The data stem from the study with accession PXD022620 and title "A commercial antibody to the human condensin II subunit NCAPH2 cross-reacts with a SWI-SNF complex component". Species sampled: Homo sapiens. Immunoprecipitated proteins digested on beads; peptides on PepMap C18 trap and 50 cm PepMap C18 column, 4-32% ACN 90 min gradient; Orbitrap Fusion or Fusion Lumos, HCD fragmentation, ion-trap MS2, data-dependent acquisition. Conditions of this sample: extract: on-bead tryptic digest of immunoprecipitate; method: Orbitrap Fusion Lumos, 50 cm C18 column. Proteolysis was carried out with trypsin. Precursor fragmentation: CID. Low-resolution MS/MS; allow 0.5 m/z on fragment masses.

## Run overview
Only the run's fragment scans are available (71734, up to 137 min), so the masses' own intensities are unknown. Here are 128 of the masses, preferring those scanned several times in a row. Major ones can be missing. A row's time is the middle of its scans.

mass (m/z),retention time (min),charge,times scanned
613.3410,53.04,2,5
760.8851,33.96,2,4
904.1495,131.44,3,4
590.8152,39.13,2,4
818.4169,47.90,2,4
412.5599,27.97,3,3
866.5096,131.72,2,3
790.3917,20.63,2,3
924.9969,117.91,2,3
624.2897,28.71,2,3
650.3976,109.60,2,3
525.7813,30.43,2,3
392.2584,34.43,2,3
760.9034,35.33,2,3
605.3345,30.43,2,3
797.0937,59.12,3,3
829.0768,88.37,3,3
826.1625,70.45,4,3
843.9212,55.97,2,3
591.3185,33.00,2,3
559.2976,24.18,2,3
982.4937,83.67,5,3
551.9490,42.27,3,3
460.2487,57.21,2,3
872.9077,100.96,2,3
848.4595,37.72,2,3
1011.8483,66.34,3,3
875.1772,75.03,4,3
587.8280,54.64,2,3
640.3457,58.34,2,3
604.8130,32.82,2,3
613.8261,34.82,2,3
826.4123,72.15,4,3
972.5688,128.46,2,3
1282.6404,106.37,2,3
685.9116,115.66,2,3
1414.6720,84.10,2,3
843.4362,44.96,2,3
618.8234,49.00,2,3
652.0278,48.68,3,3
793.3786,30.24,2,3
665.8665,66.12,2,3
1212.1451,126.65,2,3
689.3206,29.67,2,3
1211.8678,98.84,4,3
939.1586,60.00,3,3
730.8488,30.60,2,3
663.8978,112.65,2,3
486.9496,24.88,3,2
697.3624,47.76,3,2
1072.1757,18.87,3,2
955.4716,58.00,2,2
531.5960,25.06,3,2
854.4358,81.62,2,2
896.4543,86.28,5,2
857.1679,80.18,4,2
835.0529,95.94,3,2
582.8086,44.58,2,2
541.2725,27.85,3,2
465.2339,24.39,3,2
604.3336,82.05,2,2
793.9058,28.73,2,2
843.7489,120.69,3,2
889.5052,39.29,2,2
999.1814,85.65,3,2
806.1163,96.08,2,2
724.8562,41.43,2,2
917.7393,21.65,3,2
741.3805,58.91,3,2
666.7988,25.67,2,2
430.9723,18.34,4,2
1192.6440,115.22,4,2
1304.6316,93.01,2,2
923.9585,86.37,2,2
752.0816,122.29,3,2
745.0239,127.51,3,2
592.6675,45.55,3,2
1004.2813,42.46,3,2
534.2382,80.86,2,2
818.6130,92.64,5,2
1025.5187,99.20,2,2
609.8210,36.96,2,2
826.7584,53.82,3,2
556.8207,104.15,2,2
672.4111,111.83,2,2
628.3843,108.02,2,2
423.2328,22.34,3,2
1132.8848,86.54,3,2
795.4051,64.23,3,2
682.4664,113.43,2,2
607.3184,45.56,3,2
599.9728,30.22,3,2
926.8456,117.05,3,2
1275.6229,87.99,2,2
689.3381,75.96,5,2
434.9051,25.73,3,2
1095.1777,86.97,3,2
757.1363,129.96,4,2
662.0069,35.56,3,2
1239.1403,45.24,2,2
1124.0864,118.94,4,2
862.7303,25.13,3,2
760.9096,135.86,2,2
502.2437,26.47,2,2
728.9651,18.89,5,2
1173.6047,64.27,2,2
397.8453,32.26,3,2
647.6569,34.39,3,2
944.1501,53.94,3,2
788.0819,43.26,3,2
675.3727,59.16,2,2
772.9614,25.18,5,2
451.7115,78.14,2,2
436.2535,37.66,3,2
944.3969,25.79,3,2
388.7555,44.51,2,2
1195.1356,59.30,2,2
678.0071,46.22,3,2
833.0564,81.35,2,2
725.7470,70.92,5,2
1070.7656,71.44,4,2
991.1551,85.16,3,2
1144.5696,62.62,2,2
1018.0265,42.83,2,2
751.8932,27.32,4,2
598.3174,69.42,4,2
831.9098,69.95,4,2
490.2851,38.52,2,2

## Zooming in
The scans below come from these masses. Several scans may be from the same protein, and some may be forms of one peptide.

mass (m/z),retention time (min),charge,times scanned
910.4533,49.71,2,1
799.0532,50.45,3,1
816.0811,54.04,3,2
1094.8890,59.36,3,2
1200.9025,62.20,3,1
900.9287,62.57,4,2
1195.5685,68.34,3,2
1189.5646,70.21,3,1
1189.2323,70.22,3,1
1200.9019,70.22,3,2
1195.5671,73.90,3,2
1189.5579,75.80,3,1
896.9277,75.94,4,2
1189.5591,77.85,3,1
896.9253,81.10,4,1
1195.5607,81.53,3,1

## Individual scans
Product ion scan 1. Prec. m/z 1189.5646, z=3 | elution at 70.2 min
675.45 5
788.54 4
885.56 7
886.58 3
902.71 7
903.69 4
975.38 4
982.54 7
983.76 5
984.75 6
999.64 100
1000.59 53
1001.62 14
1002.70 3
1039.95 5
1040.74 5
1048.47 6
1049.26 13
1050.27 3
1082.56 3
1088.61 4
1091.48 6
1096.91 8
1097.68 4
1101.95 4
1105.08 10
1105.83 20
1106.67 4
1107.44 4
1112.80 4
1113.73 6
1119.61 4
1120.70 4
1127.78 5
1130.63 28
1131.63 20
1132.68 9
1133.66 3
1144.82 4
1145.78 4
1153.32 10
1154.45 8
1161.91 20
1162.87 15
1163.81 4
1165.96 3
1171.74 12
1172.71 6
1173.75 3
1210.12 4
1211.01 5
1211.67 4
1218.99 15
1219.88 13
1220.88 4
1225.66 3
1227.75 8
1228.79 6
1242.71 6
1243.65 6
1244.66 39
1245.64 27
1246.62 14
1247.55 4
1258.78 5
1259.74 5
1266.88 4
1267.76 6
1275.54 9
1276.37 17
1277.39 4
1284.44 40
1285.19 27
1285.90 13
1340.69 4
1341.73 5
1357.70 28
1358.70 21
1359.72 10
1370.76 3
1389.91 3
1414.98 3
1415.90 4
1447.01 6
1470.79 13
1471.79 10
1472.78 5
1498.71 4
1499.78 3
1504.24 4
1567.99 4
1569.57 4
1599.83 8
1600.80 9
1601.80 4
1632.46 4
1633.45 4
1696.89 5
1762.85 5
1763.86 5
Ions assigned: 675.45 = y5; 788.54 = y6 +L; 999.64 = y8 +PN; 1130.63 = y9 +M; 1244.66 = y10 +N; 1357.70 = y11 +L; 1470.79 = y12 +I; 1599.83 = y13 +E; 1762.85 = y14 +Y; 1211.67 = y20^2; 1049.26 = b18^2; 1105.83 = b19^2 +I; 1218.99 = b21^2 +LN; 1284.44 = b22^2 +M; 1696.89 = b29^2; 1340.69 = y11-17; 1370.76 = b12-18; 1153.32 = b20-18^2; 1275.54 = y21^2 or b22-18^2; 1000.59 = y8 iso1; 1131.63 = y9 iso1; 1245.64 = y10 iso1; 1358.70 = y11 iso1; 1600.80 = y13 iso1; 1763.86 = y14 iso1
Proposed peptides:
1) ADAQQNKFNKDQQ(-17.03)SAFYEILNMPNLNEEQR, probability 35%
2) ADAQQNKFNKDQ(-17.03)QSAFYEILNMPNLNEEQR, probability 30%
Localization is not certain.
Source protein: Immunoglobulin G-binding protein A (spa, P38507, Staphylococcus aureus), a common contaminant, if the peptide is right

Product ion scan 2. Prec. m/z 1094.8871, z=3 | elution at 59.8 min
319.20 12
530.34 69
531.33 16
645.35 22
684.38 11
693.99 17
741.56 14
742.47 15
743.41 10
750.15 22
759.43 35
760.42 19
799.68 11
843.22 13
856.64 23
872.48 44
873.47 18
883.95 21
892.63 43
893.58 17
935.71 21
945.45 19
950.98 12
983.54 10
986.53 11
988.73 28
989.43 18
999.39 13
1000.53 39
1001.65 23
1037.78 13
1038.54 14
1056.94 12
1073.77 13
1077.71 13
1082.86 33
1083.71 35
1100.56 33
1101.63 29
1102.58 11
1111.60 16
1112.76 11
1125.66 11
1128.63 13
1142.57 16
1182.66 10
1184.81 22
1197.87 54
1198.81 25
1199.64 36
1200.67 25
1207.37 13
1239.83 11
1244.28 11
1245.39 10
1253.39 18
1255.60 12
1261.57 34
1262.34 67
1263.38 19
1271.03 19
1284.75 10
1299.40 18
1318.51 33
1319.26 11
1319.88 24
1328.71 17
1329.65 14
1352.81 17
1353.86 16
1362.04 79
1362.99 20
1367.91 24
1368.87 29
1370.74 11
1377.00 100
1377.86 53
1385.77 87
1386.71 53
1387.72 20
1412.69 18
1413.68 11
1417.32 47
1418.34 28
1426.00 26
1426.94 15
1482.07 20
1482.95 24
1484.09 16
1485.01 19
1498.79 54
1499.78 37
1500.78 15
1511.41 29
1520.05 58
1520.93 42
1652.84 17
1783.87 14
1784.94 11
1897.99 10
Ions assigned: none
Proposed peptides: unknown

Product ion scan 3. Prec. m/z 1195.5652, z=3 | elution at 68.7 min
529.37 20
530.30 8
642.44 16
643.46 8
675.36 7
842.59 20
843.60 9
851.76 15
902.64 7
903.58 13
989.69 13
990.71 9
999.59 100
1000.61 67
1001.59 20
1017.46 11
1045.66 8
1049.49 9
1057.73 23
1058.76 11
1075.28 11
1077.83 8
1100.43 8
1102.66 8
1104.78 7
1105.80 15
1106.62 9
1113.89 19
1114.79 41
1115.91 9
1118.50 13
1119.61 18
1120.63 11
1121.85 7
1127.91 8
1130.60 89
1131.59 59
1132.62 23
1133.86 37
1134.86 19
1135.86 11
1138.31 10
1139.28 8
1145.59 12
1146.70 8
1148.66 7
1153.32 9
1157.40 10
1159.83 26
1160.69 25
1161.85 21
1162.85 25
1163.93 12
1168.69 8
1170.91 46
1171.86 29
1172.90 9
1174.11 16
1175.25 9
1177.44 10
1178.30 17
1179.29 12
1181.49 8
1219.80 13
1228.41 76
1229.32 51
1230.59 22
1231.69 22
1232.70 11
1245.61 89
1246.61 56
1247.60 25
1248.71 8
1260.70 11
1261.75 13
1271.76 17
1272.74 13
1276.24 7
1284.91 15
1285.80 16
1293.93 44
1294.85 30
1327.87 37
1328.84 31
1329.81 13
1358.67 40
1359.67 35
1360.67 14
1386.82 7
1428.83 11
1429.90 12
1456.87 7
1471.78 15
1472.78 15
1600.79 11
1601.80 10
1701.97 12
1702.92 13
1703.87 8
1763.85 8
Ions assigned: 675.36 = y5; 999.59 = y8 +PNL; 1130.60 = y9 +M; 1245.61 = y10 +N(+0.98); 1358.67 = y11 +L; 1471.78 = y12 +I; 1600.79 = y13 +E; 1763.85 = y14 +Y; 1133.86 = y28^3; 903.58 = b8; 1017.46 = b9 +N; 1145.59 = b10 +K; 1260.70 = b11 +D; 1057.73 = b18^2; 1170.91 = b20^2 +IL; 1228.41 = b21^2 +N(+0.98); 1293.93 = b22^2 +M; 1284.91 = y21^2 or b22-18^2; 1000.61 = y8 iso1; 1131.59 = y9 iso1; 1146.70 = b10 iso1; 1246.61 = y10 iso1; 1359.67 = y11 iso1; 1472.78 = y12 iso1; 1601.80 = y13 iso1
Proposed peptides:
1) ADAQQNKFNKDQQSAFYEILN(+0.98)MPNLNEEQR, probability 80%
Source protein: Immunoglobulin G-binding protein A (spa, P38507, Staphylococcus aureus), a common contaminant, if the peptide is right

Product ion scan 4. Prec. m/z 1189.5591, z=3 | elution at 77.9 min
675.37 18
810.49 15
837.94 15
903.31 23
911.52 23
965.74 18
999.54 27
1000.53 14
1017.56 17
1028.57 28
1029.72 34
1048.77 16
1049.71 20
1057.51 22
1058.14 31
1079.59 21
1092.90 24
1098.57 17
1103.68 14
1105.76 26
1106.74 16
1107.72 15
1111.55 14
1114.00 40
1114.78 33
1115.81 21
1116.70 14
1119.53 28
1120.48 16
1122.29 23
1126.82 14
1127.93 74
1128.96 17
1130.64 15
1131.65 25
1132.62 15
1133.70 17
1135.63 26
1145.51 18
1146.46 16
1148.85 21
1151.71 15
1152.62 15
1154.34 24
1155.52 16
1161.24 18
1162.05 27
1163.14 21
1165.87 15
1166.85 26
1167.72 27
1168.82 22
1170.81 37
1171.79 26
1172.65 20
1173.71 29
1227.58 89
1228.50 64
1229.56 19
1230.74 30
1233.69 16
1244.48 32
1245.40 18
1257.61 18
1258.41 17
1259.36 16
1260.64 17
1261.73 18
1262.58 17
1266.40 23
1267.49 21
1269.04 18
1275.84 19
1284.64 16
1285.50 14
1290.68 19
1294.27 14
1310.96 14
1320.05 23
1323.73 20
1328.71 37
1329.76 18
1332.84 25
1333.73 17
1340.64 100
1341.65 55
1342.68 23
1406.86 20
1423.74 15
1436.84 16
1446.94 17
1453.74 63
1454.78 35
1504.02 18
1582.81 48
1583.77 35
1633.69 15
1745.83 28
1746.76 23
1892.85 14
Ions assigned: 675.37 = y5; 999.54 = y8 +PNL; 1130.64 = y9 +M; 1227.58 = y10 +N(-17.03); 1340.64 = y11 +L; 1453.74 = y12 +I; 1582.81 = y13 +E; 1745.83 = y14 +Y; 1892.85 = y15 +F; 1154.34 = y19^2; 1332.84 = y22^2 +NKD; 1127.93 = y28^3; 1260.64 = b11; 837.94 = b15^2; 911.52 = b16^2 +F; 1057.51 = b18^2 +YE; 1114.00 = b19^2 +I; 1170.81 = b20^2 +L; 1284.64 = b22^2 +N(-17.03)M; 1446.94 = b25^2 +PNL; 1504.02 = b26^2 +N; 1275.84 = y21^2 or b22-18^2; 1228.50 = y10 iso1; 1341.65 = y11 iso1; 1454.78 = y12 iso1; 1583.77 = y13 iso1; 1746.76 = y14 iso1
Proposed peptides:
1) ADAQQNKFNKDQQSAFYEILN(-17.03)MPNLNEEQR, probability 40%
Source protein: Immunoglobulin G-binding protein A (spa, P38507, Staphylococcus aureus), a common contaminant, if the peptide is right

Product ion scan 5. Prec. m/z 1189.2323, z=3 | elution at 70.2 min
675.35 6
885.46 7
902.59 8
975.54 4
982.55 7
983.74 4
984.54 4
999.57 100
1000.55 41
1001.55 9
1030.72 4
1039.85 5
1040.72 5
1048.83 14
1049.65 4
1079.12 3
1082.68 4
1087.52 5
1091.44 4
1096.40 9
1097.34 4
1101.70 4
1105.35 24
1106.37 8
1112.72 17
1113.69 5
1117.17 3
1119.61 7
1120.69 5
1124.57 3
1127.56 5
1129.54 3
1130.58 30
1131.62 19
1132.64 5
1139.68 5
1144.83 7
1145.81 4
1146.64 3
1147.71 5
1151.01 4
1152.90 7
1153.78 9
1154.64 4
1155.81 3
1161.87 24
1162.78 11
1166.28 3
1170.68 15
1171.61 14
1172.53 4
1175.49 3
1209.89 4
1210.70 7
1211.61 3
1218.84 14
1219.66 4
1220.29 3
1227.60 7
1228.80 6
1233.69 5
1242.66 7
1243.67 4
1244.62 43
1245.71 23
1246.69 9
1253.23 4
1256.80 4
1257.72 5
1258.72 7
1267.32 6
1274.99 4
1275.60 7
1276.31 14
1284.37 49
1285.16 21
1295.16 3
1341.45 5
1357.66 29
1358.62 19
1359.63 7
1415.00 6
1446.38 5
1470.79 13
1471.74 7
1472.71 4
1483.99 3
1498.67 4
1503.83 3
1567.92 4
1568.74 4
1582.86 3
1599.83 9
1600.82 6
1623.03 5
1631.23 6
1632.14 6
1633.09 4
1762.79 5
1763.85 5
Ions assigned: 675.35 = y5; 999.57 = y8 +PNL; 1130.58 = y9 +M; 1244.62 = y10 +N; 1357.66 = y11 +L; 1470.79 = y12 +I; 1599.83 = y13 +E; 1762.79 = y14 +Y; 1242.66 = b11; 1498.67 = b13 +QQ; 1048.83 = b18^2; 1105.35 = b19^2 +I; 1161.87 = b20^2 +L; 1218.84 = b21^2 +N; 1284.37 = b22^2 +M; 1446.38 = b25^2 +PNL; 1227.60 = y10-17; 1153.78 = y19-18^2; 1096.40 = b19-18^2 or b19-17^2; 1000.55 = y8 iso1; 1131.62 = y9 iso1; 1228.80 = y10-17 iso1; 1243.67 = b11 iso1; 1245.71 = y10 iso1; 1358.62 = y11 iso1; 1471.74 = y12 iso1; 1600.82 = y13 iso1; 1763.85 = y14 iso1
Proposed peptides:
1) ADAQQNKFNKD(-18.01)QQSAFYEILNMPNLNEEQR, probability 40%
2) AD(-18.01)AQQNKFNKDQQSAFYEILNMPNLNEEQR, probability 25%
3) ADAQQNKFNKDQQS(-18.01)AFYEILNMPNLNEEQR, probability 5%
Localization is not certain.
Source protein: Immunoglobulin G-binding protein A (spa, P38507, Staphylococcus aureus), a common contaminant, if the peptide is right

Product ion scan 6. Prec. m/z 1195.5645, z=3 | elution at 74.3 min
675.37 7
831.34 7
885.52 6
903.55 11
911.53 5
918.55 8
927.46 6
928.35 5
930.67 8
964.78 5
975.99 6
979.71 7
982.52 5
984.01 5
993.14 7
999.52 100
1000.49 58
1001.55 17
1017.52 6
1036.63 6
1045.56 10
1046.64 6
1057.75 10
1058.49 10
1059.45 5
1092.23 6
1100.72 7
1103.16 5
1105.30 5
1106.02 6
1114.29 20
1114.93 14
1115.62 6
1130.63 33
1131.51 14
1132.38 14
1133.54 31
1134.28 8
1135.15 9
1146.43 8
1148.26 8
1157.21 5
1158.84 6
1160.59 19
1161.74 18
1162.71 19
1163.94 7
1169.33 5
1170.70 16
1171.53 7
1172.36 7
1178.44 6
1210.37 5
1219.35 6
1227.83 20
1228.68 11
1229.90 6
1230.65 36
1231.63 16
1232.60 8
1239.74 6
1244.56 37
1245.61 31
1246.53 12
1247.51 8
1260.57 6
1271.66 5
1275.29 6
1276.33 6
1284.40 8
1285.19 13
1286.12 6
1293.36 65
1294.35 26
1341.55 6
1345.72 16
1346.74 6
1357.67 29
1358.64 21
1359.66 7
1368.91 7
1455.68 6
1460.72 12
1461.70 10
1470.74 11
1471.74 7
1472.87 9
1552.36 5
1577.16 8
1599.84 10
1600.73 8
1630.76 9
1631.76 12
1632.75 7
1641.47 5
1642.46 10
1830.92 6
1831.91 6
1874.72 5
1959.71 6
Ions assigned: 675.37 = y5; 999.52 = y8 +PNL; 1130.63 = y9 +M; 1133.54 = y28^3; 903.55 = b8; 1017.52 = b9 +N; 1260.57 = b11 +KD; 911.53 = b16^2; 993.14 = b17^2 +Y; 1057.75 = b18^2 +E; 1114.29 = b19^2 +I; 1170.70 = b20^2 +L; 1293.36 = b22^2 +N(+0.98)M; 1455.68 = b25^2 +PNL; 1577.16 = b27^2 +NE; 1000.49 = y8 iso1; 1131.51 = y9 iso1
Proposed peptides:
1) ADAQQNKFNKDQQSAFYEILN(+0.98)MPNLNEEQR, probability 40%
2) ADAQQNKFNKDQQSAFYEILNMPN(+0.98)LNEEQR, probability 25%
3) ADAQQNKFNKDQQSAFYEILNMPNLN(+0.98)EEQR, probability 5%
Localization is not certain.
Source protein: Immunoglobulin G-binding protein A (spa, P38507, Staphylococcus aureus), a common contaminant, if the peptide is right

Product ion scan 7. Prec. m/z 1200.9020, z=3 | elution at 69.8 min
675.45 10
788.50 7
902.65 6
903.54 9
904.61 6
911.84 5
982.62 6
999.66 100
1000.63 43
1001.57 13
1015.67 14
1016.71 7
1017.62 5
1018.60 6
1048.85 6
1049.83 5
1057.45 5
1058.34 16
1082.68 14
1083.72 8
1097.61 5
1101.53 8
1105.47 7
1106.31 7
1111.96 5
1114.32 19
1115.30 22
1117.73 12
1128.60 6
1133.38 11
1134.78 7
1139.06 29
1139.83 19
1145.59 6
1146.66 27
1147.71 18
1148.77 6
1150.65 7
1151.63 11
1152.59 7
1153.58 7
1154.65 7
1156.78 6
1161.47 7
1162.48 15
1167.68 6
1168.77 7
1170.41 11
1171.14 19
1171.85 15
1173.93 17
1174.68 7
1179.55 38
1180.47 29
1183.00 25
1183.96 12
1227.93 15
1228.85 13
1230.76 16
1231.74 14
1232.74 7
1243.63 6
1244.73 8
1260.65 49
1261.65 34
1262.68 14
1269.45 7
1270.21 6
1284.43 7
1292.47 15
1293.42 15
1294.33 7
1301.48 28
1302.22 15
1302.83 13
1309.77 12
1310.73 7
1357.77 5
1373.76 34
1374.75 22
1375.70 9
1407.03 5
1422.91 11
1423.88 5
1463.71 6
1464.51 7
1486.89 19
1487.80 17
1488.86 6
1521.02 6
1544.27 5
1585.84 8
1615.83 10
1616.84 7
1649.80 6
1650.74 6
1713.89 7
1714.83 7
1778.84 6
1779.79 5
Ions assigned: 675.45 = y5; 788.50 = y6 +L; 1146.66 = y9 +M(+15.99)PN; 1261.65 = y10 +N(+0.98); 1374.75 = y11 +L; 1544.27 = y25^2; 1115.30 = y27^3 +QQ; 1139.06 = y28^3 +A; 903.54 = b8; 1145.59 = b10 +NK; 1260.65 = b11 +D; 1114.32 = b19^2; 1463.71 = b25^2; 1521.02 = b26^2 +N; 1649.80 = b28^2 +EE; 1713.89 = b29^2 +Q; 999.66 = y8 or y16^2; 904.61 = b8 iso1; 1147.71 = y9 iso1; 1262.68 = y10 iso1; 1375.70 = y11 iso1
Proposed peptides:
1) ADAQQNKFNKDQQSAFYEILN(+0.98)M(+15.99)PNLNEEQR, probability 65%
2) ADAQQNKFN(+0.98)KDQQSAFYEILNM(+15.99)PNLNEEQR, probability 5%
3) ADAQQNKFNKDQQSAFYEILNM(+15.99)PN(+0.98)LNEEQR, probability 5%
4) ADAQQN(+0.98)KFNKDQQSAFYEILNM(+15.99)PNLNEEQR, probability 5%
Localization is not certain.
Source protein: Immunoglobulin G-binding protein A (spa, P38507, Staphylococcus aureus), a common contaminant

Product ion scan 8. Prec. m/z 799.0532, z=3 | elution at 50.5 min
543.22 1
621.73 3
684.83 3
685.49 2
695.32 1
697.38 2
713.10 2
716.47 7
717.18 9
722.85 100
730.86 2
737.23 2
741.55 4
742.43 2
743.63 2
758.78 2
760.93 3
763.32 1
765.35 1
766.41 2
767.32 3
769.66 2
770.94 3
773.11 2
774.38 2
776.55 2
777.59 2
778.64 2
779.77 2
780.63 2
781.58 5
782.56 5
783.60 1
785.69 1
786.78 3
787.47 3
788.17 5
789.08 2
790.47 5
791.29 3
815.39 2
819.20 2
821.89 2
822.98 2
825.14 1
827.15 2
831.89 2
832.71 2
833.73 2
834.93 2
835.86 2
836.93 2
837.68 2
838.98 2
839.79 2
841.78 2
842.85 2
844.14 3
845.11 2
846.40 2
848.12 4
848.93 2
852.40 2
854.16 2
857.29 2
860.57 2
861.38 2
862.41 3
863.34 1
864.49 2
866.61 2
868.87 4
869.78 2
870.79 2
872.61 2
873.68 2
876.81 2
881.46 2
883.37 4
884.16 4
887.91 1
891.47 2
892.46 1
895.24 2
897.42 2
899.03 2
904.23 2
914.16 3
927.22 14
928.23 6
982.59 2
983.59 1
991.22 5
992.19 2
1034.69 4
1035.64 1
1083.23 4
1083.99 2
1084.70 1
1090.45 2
Ions assigned: 927.22 = y18^2; 722.85 = y21^3 +PSQ
Proposed peptides:
1) DDPSQSANVLGEAQKLN(-17.03)DSQAPK, probability 35%
2) DDPSQSANVLGEAQKLNDSQ(-17.03)APK, probability 30%
3) DDPSQSANVLGEAQ(-17.03)KLNDSQAPK, probability 5%
Localization is not certain.
Source protein: Immunoglobulin G-binding protein A (spa, P38507, Staphylococcus aureus), a common contaminant, if the peptide is right

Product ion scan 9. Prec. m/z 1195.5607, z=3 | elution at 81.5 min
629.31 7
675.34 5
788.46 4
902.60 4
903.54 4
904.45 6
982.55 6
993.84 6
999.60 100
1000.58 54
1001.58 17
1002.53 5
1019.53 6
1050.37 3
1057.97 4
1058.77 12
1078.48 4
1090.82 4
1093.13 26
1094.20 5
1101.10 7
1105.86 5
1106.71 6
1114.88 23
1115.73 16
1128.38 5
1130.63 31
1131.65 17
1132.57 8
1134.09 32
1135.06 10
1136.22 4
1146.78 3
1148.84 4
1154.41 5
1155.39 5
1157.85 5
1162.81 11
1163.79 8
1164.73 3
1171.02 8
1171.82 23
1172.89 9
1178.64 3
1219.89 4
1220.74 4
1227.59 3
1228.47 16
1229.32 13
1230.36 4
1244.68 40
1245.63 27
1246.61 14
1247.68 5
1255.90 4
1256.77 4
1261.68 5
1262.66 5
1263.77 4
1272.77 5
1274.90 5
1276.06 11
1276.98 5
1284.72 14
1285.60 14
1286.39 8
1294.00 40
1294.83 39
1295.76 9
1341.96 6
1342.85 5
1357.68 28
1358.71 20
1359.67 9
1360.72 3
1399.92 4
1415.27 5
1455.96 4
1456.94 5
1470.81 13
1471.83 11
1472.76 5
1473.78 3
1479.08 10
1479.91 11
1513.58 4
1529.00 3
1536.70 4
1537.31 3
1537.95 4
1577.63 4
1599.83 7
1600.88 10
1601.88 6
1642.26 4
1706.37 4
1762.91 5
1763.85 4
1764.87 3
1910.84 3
Ions assigned: 675.34 = y5; 788.46 = y6 +L; 902.60 = y7 +N; 999.60 = y8 +P; 1130.63 = y9 +M; 1244.68 = y10 +N; 1357.68 = y11 +L; 1470.81 = y12 +I; 1599.83 = y13 +E; 1762.91 = y14 +Y; 1220.74 = y20^2; 1415.27 = y23^2 +FNK; 1479.08 = y24^2 +K; 903.54 = b8; 1114.88 = b19^2; 1228.47 = b21^2 +LN; 1294.00 = b22^2 +M; 1455.96 = b25^2 +PNL; 1227.59 = y10-17; 1284.72 = y21^2 or b22-18^2; 1000.58 = y8 iso1; 1131.65 = y9 iso1; 1245.63 = y10 iso1; 1358.71 = y11 iso1; 1471.83 = y12 iso1; 1763.85 = y14 iso1
Proposed peptides:
1) ADAQQNKFNKDQQ(+0.98)SAFYEILNMPNLNEEQR, probability 25%
2) ADAQQNKFN(+0.98)KDQQSAFYEILNMPNLNEEQR, probability 20%
3) ADAQQNKFNKDQ(+0.98)QSAFYEILNMPNLNEEQR, probability 15%
4) ADAQQN(+0.98)KFNKDQQSAFYEILNMPNLNEEQR, probability 15%
Localization is not certain.
Source protein: Immunoglobulin G-binding protein A (spa, P38507, Staphylococcus aureus), a common contaminant, if the peptide is right

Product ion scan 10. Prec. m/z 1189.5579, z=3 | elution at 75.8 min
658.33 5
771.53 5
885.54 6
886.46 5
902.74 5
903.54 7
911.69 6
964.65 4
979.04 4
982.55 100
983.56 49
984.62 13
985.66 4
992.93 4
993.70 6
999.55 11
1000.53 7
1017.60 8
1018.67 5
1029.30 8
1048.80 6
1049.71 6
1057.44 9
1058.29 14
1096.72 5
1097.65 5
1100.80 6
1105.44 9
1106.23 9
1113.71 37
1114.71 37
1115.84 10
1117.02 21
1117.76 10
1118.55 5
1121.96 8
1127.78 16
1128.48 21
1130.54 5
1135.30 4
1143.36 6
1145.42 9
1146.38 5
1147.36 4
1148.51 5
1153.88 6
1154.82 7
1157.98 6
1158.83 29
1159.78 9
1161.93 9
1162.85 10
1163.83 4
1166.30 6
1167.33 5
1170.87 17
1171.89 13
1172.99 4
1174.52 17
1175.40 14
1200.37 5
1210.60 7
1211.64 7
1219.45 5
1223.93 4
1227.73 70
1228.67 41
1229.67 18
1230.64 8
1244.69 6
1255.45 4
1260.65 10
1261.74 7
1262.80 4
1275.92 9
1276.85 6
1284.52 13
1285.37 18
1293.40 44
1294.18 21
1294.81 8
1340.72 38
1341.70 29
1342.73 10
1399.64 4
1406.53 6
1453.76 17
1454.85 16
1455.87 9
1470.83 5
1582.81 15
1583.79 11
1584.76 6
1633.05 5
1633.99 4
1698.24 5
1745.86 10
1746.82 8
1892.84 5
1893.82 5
Ions assigned: 658.33 = y5; 771.53 = y6 +L; 982.55 = y8 +PN; 1113.71 = y9 +M; 1340.72 = y11 +LN; 1453.76 = y12 +I; 1582.81 = y13 +E; 1745.86 = y14 +Y; 1211.64 = y20^2; 1275.92 = y21^2 +K; 903.54 = b8; 1017.60 = b9 +N; 1260.65 = b11 +KD; 911.69 = b16^2; 1057.44 = b18^2 +YE; 1170.87 = b20^2 +IL; 1293.40 = b22^2 +NM; 1633.05 = b28^2; 1210.60 = y10-17; 999.55 = b9-18; 1127.78 = y28^3 or b10-18; 1227.73 = b21^2 or y10; 983.56 = y8 iso1; 1018.67 = b9 iso1; 1261.74 = b11 iso1; 1454.85 = y12 iso1; 1583.79 = y13 iso1; 1746.82 = y14 iso1
Proposed peptides:
1) ADAQQNKFNKDQQSAFYEILNMPNLN(-17.03)EEQR, probability 45%
2) ADAQQNKFNKDQQSAFYEILNMPNLNEEQ(-17.03)R, probability 25%
Localization is not certain.
Source protein: Immunoglobulin G-binding protein A (spa, P38507, Staphylococcus aureus), a common contaminant, if the peptide is right

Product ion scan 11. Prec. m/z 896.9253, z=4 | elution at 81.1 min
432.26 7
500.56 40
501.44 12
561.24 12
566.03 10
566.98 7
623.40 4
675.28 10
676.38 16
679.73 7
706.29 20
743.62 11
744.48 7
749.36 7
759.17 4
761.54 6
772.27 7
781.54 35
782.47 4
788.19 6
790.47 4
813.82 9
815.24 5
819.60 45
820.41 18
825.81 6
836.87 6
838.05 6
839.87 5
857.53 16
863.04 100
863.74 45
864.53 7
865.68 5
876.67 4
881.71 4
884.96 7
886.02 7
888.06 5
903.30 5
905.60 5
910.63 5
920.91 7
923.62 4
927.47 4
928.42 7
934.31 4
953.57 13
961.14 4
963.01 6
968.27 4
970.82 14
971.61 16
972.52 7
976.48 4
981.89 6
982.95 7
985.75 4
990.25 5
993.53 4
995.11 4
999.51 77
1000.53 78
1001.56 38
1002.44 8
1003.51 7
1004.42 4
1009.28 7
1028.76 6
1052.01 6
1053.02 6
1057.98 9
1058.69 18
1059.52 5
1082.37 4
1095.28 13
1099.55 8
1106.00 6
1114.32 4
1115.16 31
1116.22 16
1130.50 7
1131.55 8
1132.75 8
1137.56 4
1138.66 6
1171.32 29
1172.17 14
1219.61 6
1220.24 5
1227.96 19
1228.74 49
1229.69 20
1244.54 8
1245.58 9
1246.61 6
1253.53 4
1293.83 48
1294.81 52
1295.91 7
Ions assigned: 432.26 = y3 +EQR; 561.24 = y4 +E; 675.28 = y5 +N; 999.51 = y8 +PNL; 500.56 = y8^2; 1130.50 = y9 +M; 566.03 = y9^2; 1057.98 = b18^2; 743.62 = b19^3 +I; 1171.32 = b20^2 +L; 1227.96 = b21^2 +N; 1293.83 = b22^2 +M; 863.04 = b22^3; 970.82 = b25^3 +PNL; 1000.53 = b9-18; 1001.56 = b9-18 iso1
Proposed peptides:
1) ADAQQNKFN(+0.98)KDQQSAFYEILNMPNLNEEQR, probability 25%
2) ADAQQN(+0.98)KFNKDQQSAFYEILNMPNLNEEQR, probability 20%
3) ADAQQNKFNKDQQ(+0.98)SAFYEILNMPNLNEEQR, probability 15%
4) ADAQQNKFNKDQ(+0.98)QSAFYEILNMPNLNEEQR, probability 15%
Localization is not certain.
Source protein: Immunoglobulin G-binding protein A (spa, P38507, Staphylococcus aureus), a common contaminant, if the peptide is right

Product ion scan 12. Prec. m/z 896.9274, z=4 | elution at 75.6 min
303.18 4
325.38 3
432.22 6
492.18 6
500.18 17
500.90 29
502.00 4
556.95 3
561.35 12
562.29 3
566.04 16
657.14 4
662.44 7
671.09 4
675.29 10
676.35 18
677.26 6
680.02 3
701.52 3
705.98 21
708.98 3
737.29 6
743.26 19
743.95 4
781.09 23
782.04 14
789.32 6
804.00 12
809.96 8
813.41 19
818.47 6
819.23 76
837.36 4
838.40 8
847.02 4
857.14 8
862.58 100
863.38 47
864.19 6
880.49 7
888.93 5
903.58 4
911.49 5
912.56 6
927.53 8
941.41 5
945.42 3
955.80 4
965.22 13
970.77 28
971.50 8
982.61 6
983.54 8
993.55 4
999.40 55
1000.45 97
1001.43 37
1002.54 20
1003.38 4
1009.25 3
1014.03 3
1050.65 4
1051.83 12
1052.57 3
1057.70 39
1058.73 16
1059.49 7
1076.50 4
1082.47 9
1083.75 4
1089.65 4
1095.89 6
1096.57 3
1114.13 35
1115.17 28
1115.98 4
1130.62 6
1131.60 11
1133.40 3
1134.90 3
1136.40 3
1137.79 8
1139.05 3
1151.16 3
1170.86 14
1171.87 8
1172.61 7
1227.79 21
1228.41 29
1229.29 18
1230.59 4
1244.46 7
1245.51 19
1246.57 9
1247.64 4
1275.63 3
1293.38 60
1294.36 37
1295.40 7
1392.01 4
Ions assigned: 303.18 = y2 +QR; 432.22 = y3 +E; 561.35 = y4 +E; 676.35 = y5 +N(+0.98); 789.32 = y6 +L; 1000.45 = y8 +PN; 500.90 = y8^2; 1131.60 = y9 +M; 1245.51 = y10 +N; 911.49 = b16^2; 1057.70 = b18^2 +YE; 1114.13 = b19^2 +I; 743.26 = b19^3; 1170.86 = b20^2 +L; 781.09 = b20^3; 1227.79 = b21^2 +N; 1293.38 = b22^2 +M; 862.58 = b22^3; 970.77 = b25^3 +PNL; 1051.83 = b27^3 +N(+0.98)E; 1137.79 = b29^3 +EQ; 1228.41 = y10-17; 999.40 = b9-18; 562.29 = y4 iso1; 677.26 = y5 iso1; 1001.43 = y8 iso1; 1229.29 = y10-17 iso1; 1246.57 = y10 iso1
Proposed peptides:
1) ADAQQNKFNKDQQSAFYEILNMPNLN(+0.98)EEQR, probability 75%
2) ADAQQNKFNKDQQSAFYEILNMPN(+0.98)LNEEQR, probability 10%
Localization is not certain.
Source protein: Immunoglobulin G-binding protein A (spa, P38507, Staphylococcus aureus), a common contaminant

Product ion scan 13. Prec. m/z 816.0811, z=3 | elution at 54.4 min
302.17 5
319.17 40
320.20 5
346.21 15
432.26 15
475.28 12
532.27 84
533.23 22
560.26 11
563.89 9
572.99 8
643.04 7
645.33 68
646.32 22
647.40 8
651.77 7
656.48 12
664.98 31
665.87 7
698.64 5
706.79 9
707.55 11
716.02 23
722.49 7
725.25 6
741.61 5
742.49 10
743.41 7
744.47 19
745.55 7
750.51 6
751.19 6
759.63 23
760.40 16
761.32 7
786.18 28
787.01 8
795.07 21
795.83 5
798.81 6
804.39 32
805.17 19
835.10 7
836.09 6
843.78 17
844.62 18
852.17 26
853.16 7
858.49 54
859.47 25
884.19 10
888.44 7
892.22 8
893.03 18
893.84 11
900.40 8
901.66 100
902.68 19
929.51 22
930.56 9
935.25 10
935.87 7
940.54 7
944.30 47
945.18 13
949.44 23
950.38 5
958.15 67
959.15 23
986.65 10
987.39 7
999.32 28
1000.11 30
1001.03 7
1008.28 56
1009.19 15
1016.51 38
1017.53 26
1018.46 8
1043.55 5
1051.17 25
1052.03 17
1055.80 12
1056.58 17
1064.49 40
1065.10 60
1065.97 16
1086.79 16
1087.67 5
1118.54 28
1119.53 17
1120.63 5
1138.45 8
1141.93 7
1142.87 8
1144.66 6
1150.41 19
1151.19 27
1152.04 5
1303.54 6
Ions assigned: 346.21 = y3 +AQK; 475.28 = y4 +E; 532.27 = y5 +G; 645.33 = y6 +L; 744.47 = y7 +V; 858.49 = y8 +N; 929.51 = y9 +A; 1016.51 = y10 +S; 1144.66 = y11 +Q; 572.99 = y11^2; 664.98 = y13^2 +PS; 722.49 = y14^2 +D; 900.40 = y17^2 +LKD; 944.30 = y18^2 +S; 1008.28 = y19^2 +Q; 1064.49 = y20^2 +I; 319.17 = b3 +NGF; 432.26 = b4 +I; 560.26 = b5 +Q; 888.44 = b8 +SLK; 1118.54 = b10 +DD; 651.77 = b12^2 +PS; 716.02 = b13^2 +Q; 759.63 = b14^2 +S; 795.07 = b15^2 +A; 852.17 = b16^2 +N; 901.66 = b17^2 +V; 958.15 = b18^2 +L; 986.65 = b19^2 +G; 1051.17 = b20^2 +E; 1086.79 = b21^2 +A; 1150.41 = b22^2 +Q; 563.89 = y11-18^2; 302.17 = b3-17; 706.79 = b13-18^2; 533.23 = y5 iso1; 646.32 = y6 iso1; 745.55 = y7 iso1; 859.47 = y8 iso1; 930.56 = y9 iso1; 1017.53 = y10 iso1; 1119.53 = b10 iso1
Proposed peptides:
1) NGFIQSLKDDPSQSANVLGEAQK, probability 99%
Source protein: Immunoglobulin G-binding protein A (spa, P38507, Staphylococcus aureus), a common contaminant

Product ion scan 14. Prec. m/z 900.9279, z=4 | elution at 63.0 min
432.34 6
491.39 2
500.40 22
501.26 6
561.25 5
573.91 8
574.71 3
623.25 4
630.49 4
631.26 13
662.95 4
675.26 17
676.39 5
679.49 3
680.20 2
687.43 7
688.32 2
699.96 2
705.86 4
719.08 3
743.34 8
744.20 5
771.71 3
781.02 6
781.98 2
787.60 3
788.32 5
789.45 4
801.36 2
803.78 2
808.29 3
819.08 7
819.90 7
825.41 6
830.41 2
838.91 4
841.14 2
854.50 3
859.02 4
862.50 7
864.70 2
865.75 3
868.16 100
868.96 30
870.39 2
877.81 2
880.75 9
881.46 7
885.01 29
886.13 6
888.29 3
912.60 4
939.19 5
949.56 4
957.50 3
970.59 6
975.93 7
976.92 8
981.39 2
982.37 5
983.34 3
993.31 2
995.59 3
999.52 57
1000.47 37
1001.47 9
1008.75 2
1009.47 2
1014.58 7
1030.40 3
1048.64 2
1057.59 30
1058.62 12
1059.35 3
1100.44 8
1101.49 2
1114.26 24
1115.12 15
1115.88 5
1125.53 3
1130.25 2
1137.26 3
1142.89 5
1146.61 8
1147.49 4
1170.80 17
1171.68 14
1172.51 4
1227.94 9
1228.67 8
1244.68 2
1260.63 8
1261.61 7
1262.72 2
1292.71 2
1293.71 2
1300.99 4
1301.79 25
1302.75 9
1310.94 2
Ions assigned: 432.34 = y3 +EQR; 561.25 = y4 +E; 675.26 = y5 +N; 999.52 = y8 +PNL; 1146.61 = y9 +M(+15.99); 1057.59 = b18^2; 1114.26 = b19^2 +I; 743.34 = b19^3; 868.16 = b22^3 +LNM(+15.99); 500.40 = y8^2 or b9-18^2; 631.26 = b11^2 or y10^2; 1170.80 = y19^2 or b20^2; 1227.94 = b21^2 or y20^2; 676.39 = y5 iso1; 1000.47 = y8 iso1; 1147.49 = y9 iso1
Proposed peptides:
1) ADAQQNKFNKDQQSAFYEILNM(+15.99)PNLNEEQR selected as M+1, probability 30%
2) ADAQQNKFNKDQQSAFYEILN(+0.98)M(+15.99)PNLNEEQR, probability 15%
3) ADAQQNKFNKDQQSAFYEILNM(+15.99)PN(+0.98)LNEEQR, probability 10%
4) ADAQQN(+0.98)KFNKDQQSAFYEILNM(+15.99)PNLNEEQR, probability 10%
Source protein: Immunoglobulin G-binding protein A (spa, P38507, Staphylococcus aureus), a common contaminant, if the peptide is right

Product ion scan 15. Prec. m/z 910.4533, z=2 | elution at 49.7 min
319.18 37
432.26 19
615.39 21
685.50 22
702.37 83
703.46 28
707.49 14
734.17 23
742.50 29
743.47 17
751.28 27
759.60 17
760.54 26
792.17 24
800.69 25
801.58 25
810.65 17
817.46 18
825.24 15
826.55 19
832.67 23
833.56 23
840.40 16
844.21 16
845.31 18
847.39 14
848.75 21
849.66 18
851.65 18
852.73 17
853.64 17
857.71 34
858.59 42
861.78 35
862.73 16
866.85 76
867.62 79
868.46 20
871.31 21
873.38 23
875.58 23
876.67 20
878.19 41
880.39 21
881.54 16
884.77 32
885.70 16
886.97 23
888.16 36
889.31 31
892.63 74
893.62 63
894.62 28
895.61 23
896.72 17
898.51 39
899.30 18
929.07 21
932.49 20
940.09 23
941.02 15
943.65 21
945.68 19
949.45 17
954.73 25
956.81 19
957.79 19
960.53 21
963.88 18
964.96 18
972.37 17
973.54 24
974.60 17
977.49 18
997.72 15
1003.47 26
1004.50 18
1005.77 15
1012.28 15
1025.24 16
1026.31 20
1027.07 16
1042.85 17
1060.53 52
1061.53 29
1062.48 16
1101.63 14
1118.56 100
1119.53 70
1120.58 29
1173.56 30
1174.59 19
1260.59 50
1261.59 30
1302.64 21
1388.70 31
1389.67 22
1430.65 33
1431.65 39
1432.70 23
Compared with scan 13, this peptide measures about 626.33 Da lighter. The peaks in common include that scan's b3, b4 and b10.
Ions assigned: 702.37 = y7; 817.46 = y8 +D; 932.49 = y9 +D; 1060.53 = y10 +K; 1173.56 = y11 +L; 1260.59 = y12 +S; 1388.70 = y13 +Q; 853.64 = y16^2 +GFI; 319.18 = b3 +NGF; 432.26 = b4 +I; 760.54 = b7 +QSL; 1003.47 = b9 +KD; 1118.56 = b10 +D; 1302.64 = b12 +PS; 1430.65 = b13 +Q; 742.50 = b7-18 or y14-18^2; 703.46 = y7 iso1; 1004.50 = b9 iso1; 1061.53 = y10 iso1; 1119.53 = b10 iso1; 1174.59 = y11 iso1; 1261.59 = y12 iso1; 1389.67 = y13 iso1
Proposed peptides:
1) NGFIQSLKDDPSQSANV, probability 90%
Source protein: Immunoglobulin G-binding protein A (spa, P38507, Staphylococcus aureus), a common contaminant

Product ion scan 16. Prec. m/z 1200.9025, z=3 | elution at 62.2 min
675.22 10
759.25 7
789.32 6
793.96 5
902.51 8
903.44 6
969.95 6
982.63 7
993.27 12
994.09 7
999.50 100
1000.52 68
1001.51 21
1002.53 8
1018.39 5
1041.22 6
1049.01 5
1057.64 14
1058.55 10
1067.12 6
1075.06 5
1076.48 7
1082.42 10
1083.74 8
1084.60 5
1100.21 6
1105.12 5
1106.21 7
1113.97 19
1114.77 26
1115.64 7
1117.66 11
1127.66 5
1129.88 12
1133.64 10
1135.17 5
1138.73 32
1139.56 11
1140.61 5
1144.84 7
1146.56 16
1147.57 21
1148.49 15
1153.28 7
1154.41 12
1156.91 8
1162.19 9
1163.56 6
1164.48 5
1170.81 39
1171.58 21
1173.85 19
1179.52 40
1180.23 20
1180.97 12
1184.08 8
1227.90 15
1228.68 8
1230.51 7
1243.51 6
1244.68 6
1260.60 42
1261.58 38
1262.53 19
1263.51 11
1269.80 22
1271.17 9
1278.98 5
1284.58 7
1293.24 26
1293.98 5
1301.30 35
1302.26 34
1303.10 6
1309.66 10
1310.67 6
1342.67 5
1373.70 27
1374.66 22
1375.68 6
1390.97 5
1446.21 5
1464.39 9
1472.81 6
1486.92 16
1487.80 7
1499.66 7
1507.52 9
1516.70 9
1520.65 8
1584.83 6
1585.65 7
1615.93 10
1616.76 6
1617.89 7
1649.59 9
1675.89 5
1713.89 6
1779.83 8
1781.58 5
Ions assigned: 675.22 = y5; 902.51 = y7 +NL; 999.50 = y8 +P; 1146.56 = y9 +M(+15.99); 1261.58 = y10 +N(+0.98); 1374.66 = y11 +L; 1779.83 = y14 +YEI; 1260.60 = b11; 1516.70 = b13 +QQ; 993.27 = b17^2; 1057.64 = b18^2 +E; 1113.97 = b19^2 +I; 1170.81 = b20^2 +L; 1301.30 = b22^2 +N(+0.98)M(+15.99); 1520.65 = b26^2; 1713.89 = b29^2 +EEQ; 1127.66 = b10-18; 1499.66 = b13-17; 1000.52 = y8 iso1; 1262.53 = y10 iso1; 1375.68 = y11 iso1
Proposed peptides:
1) ADAQQNKFNKDQQSAFYEILN(+0.98)M(+15.99)PNLNEEQR, probability 35%
2) ADAQQNKFNKDQQSAFYEILNM(+15.99)PNLNEEQR selected as M+1, probability 20%
3) ADAQQNKFNKDQQSAFYEILNM(+15.99)PNLN(+0.98)EEQR, probability 15%
4) ADAQQNKFNKDQQSAFYEILNM(+15.99)PN(+0.98)LNEEQR, probability 10%
Source protein: Immunoglobulin G-binding protein A (spa, P38507, Staphylococcus aureus), a common contaminant, if the peptide is right

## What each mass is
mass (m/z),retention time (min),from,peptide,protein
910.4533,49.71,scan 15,NGFIQSLKDDPSQSANV,"spa of Staphylococcus aureus, a contaminant"
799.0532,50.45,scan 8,DDPSQSANVLGEAQKLN(-17.03)DSQAPK (only a guess),"spa of Staphylococcus aureus, a contaminant, if the peptide is right"
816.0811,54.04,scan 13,NGFIQSLKDDPSQSANVLGEAQK,"spa of Staphylococcus aureus, a contaminant"
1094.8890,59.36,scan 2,unlabelled,-
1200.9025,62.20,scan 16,ADAQQNKFNKDQQSAFYEILN(+0.98)M(+15.99)PNLNEEQR (only a guess),"spa of Staphylococcus aureus, a contaminant, if the peptide is right"
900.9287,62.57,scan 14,ADAQQNKFNKDQQSAFYEILNM(+15.99)PNLNEEQR selected as M+1 (only a guess),"spa of Staphylococcus aureus, a contaminant, if the peptide is right"
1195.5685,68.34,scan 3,ADAQQNKFNKDQQSAFYEILN(+0.98)MPNLNEEQR (uncertain),"spa of Staphylococcus aureus, a contaminant, if the peptide is right"
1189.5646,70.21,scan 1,ADAQQNKFNKDQQ(-17.03)SAFYEILNMPNLNEEQR (only a guess),"spa of Staphylococcus aureus, a contaminant, if the peptide is right"
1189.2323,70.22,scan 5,ADAQQNKFNKD(-18.01)QQSAFYEILNMPNLNEEQR (only a guess),"spa of Staphylococcus aureus, a contaminant, if the peptide is right"
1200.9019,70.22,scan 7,ADAQQNKFNKDQQSAFYEILN(+0.98)M(+15.99)PNLNEEQR (site uncertain),"spa of Staphylococcus aureus, a contaminant"
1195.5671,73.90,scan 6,ADAQQNKFNKDQQSAFYEILN(+0.98)MPNLNEEQR (only a guess),"spa of Staphylococcus aureus, a contaminant, if the peptide is right"
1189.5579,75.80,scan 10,ADAQQNKFNKDQQSAFYEILNMPNLN(-17.03)EEQR (only a guess),"spa of Staphylococcus aureus, a contaminant, if the peptide is right"
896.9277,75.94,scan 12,ADAQQNKFNKDQQSAFYEILNMPNLN(+0.98)EEQR (site uncertain),"spa of Staphylococcus aureus, a contaminant"
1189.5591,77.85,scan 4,ADAQQNKFNKDQQSAFYEILN(-17.03)MPNLNEEQR (only a guess),"spa of Staphylococcus aureus, a contaminant, if the peptide is right"
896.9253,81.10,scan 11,ADAQQNKFN(+0.98)KDQQSAFYEILNMPNLNEEQR (only a guess),"spa of Staphylococcus aureus, a contaminant, if the peptide is right"
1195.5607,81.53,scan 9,ADAQQNKFNKDQQ(+0.98)SAFYEILNMPNLNEEQR (only a guess),"spa of Staphylococcus aureus, a contaminant, if the peptide is right"

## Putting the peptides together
- Scans 7, 12, 13 and 15: 3 peptides of Immunoglobulin G-binding protein A (spa, P38507, Staphylococcus aureus), a common contaminant. These scans cover residues 62-84 and 93-122 of its 508 residues. Scans 1, 3, 4, 5, 6, 8, 9, 10, 11, 14 and 16 may belong here too.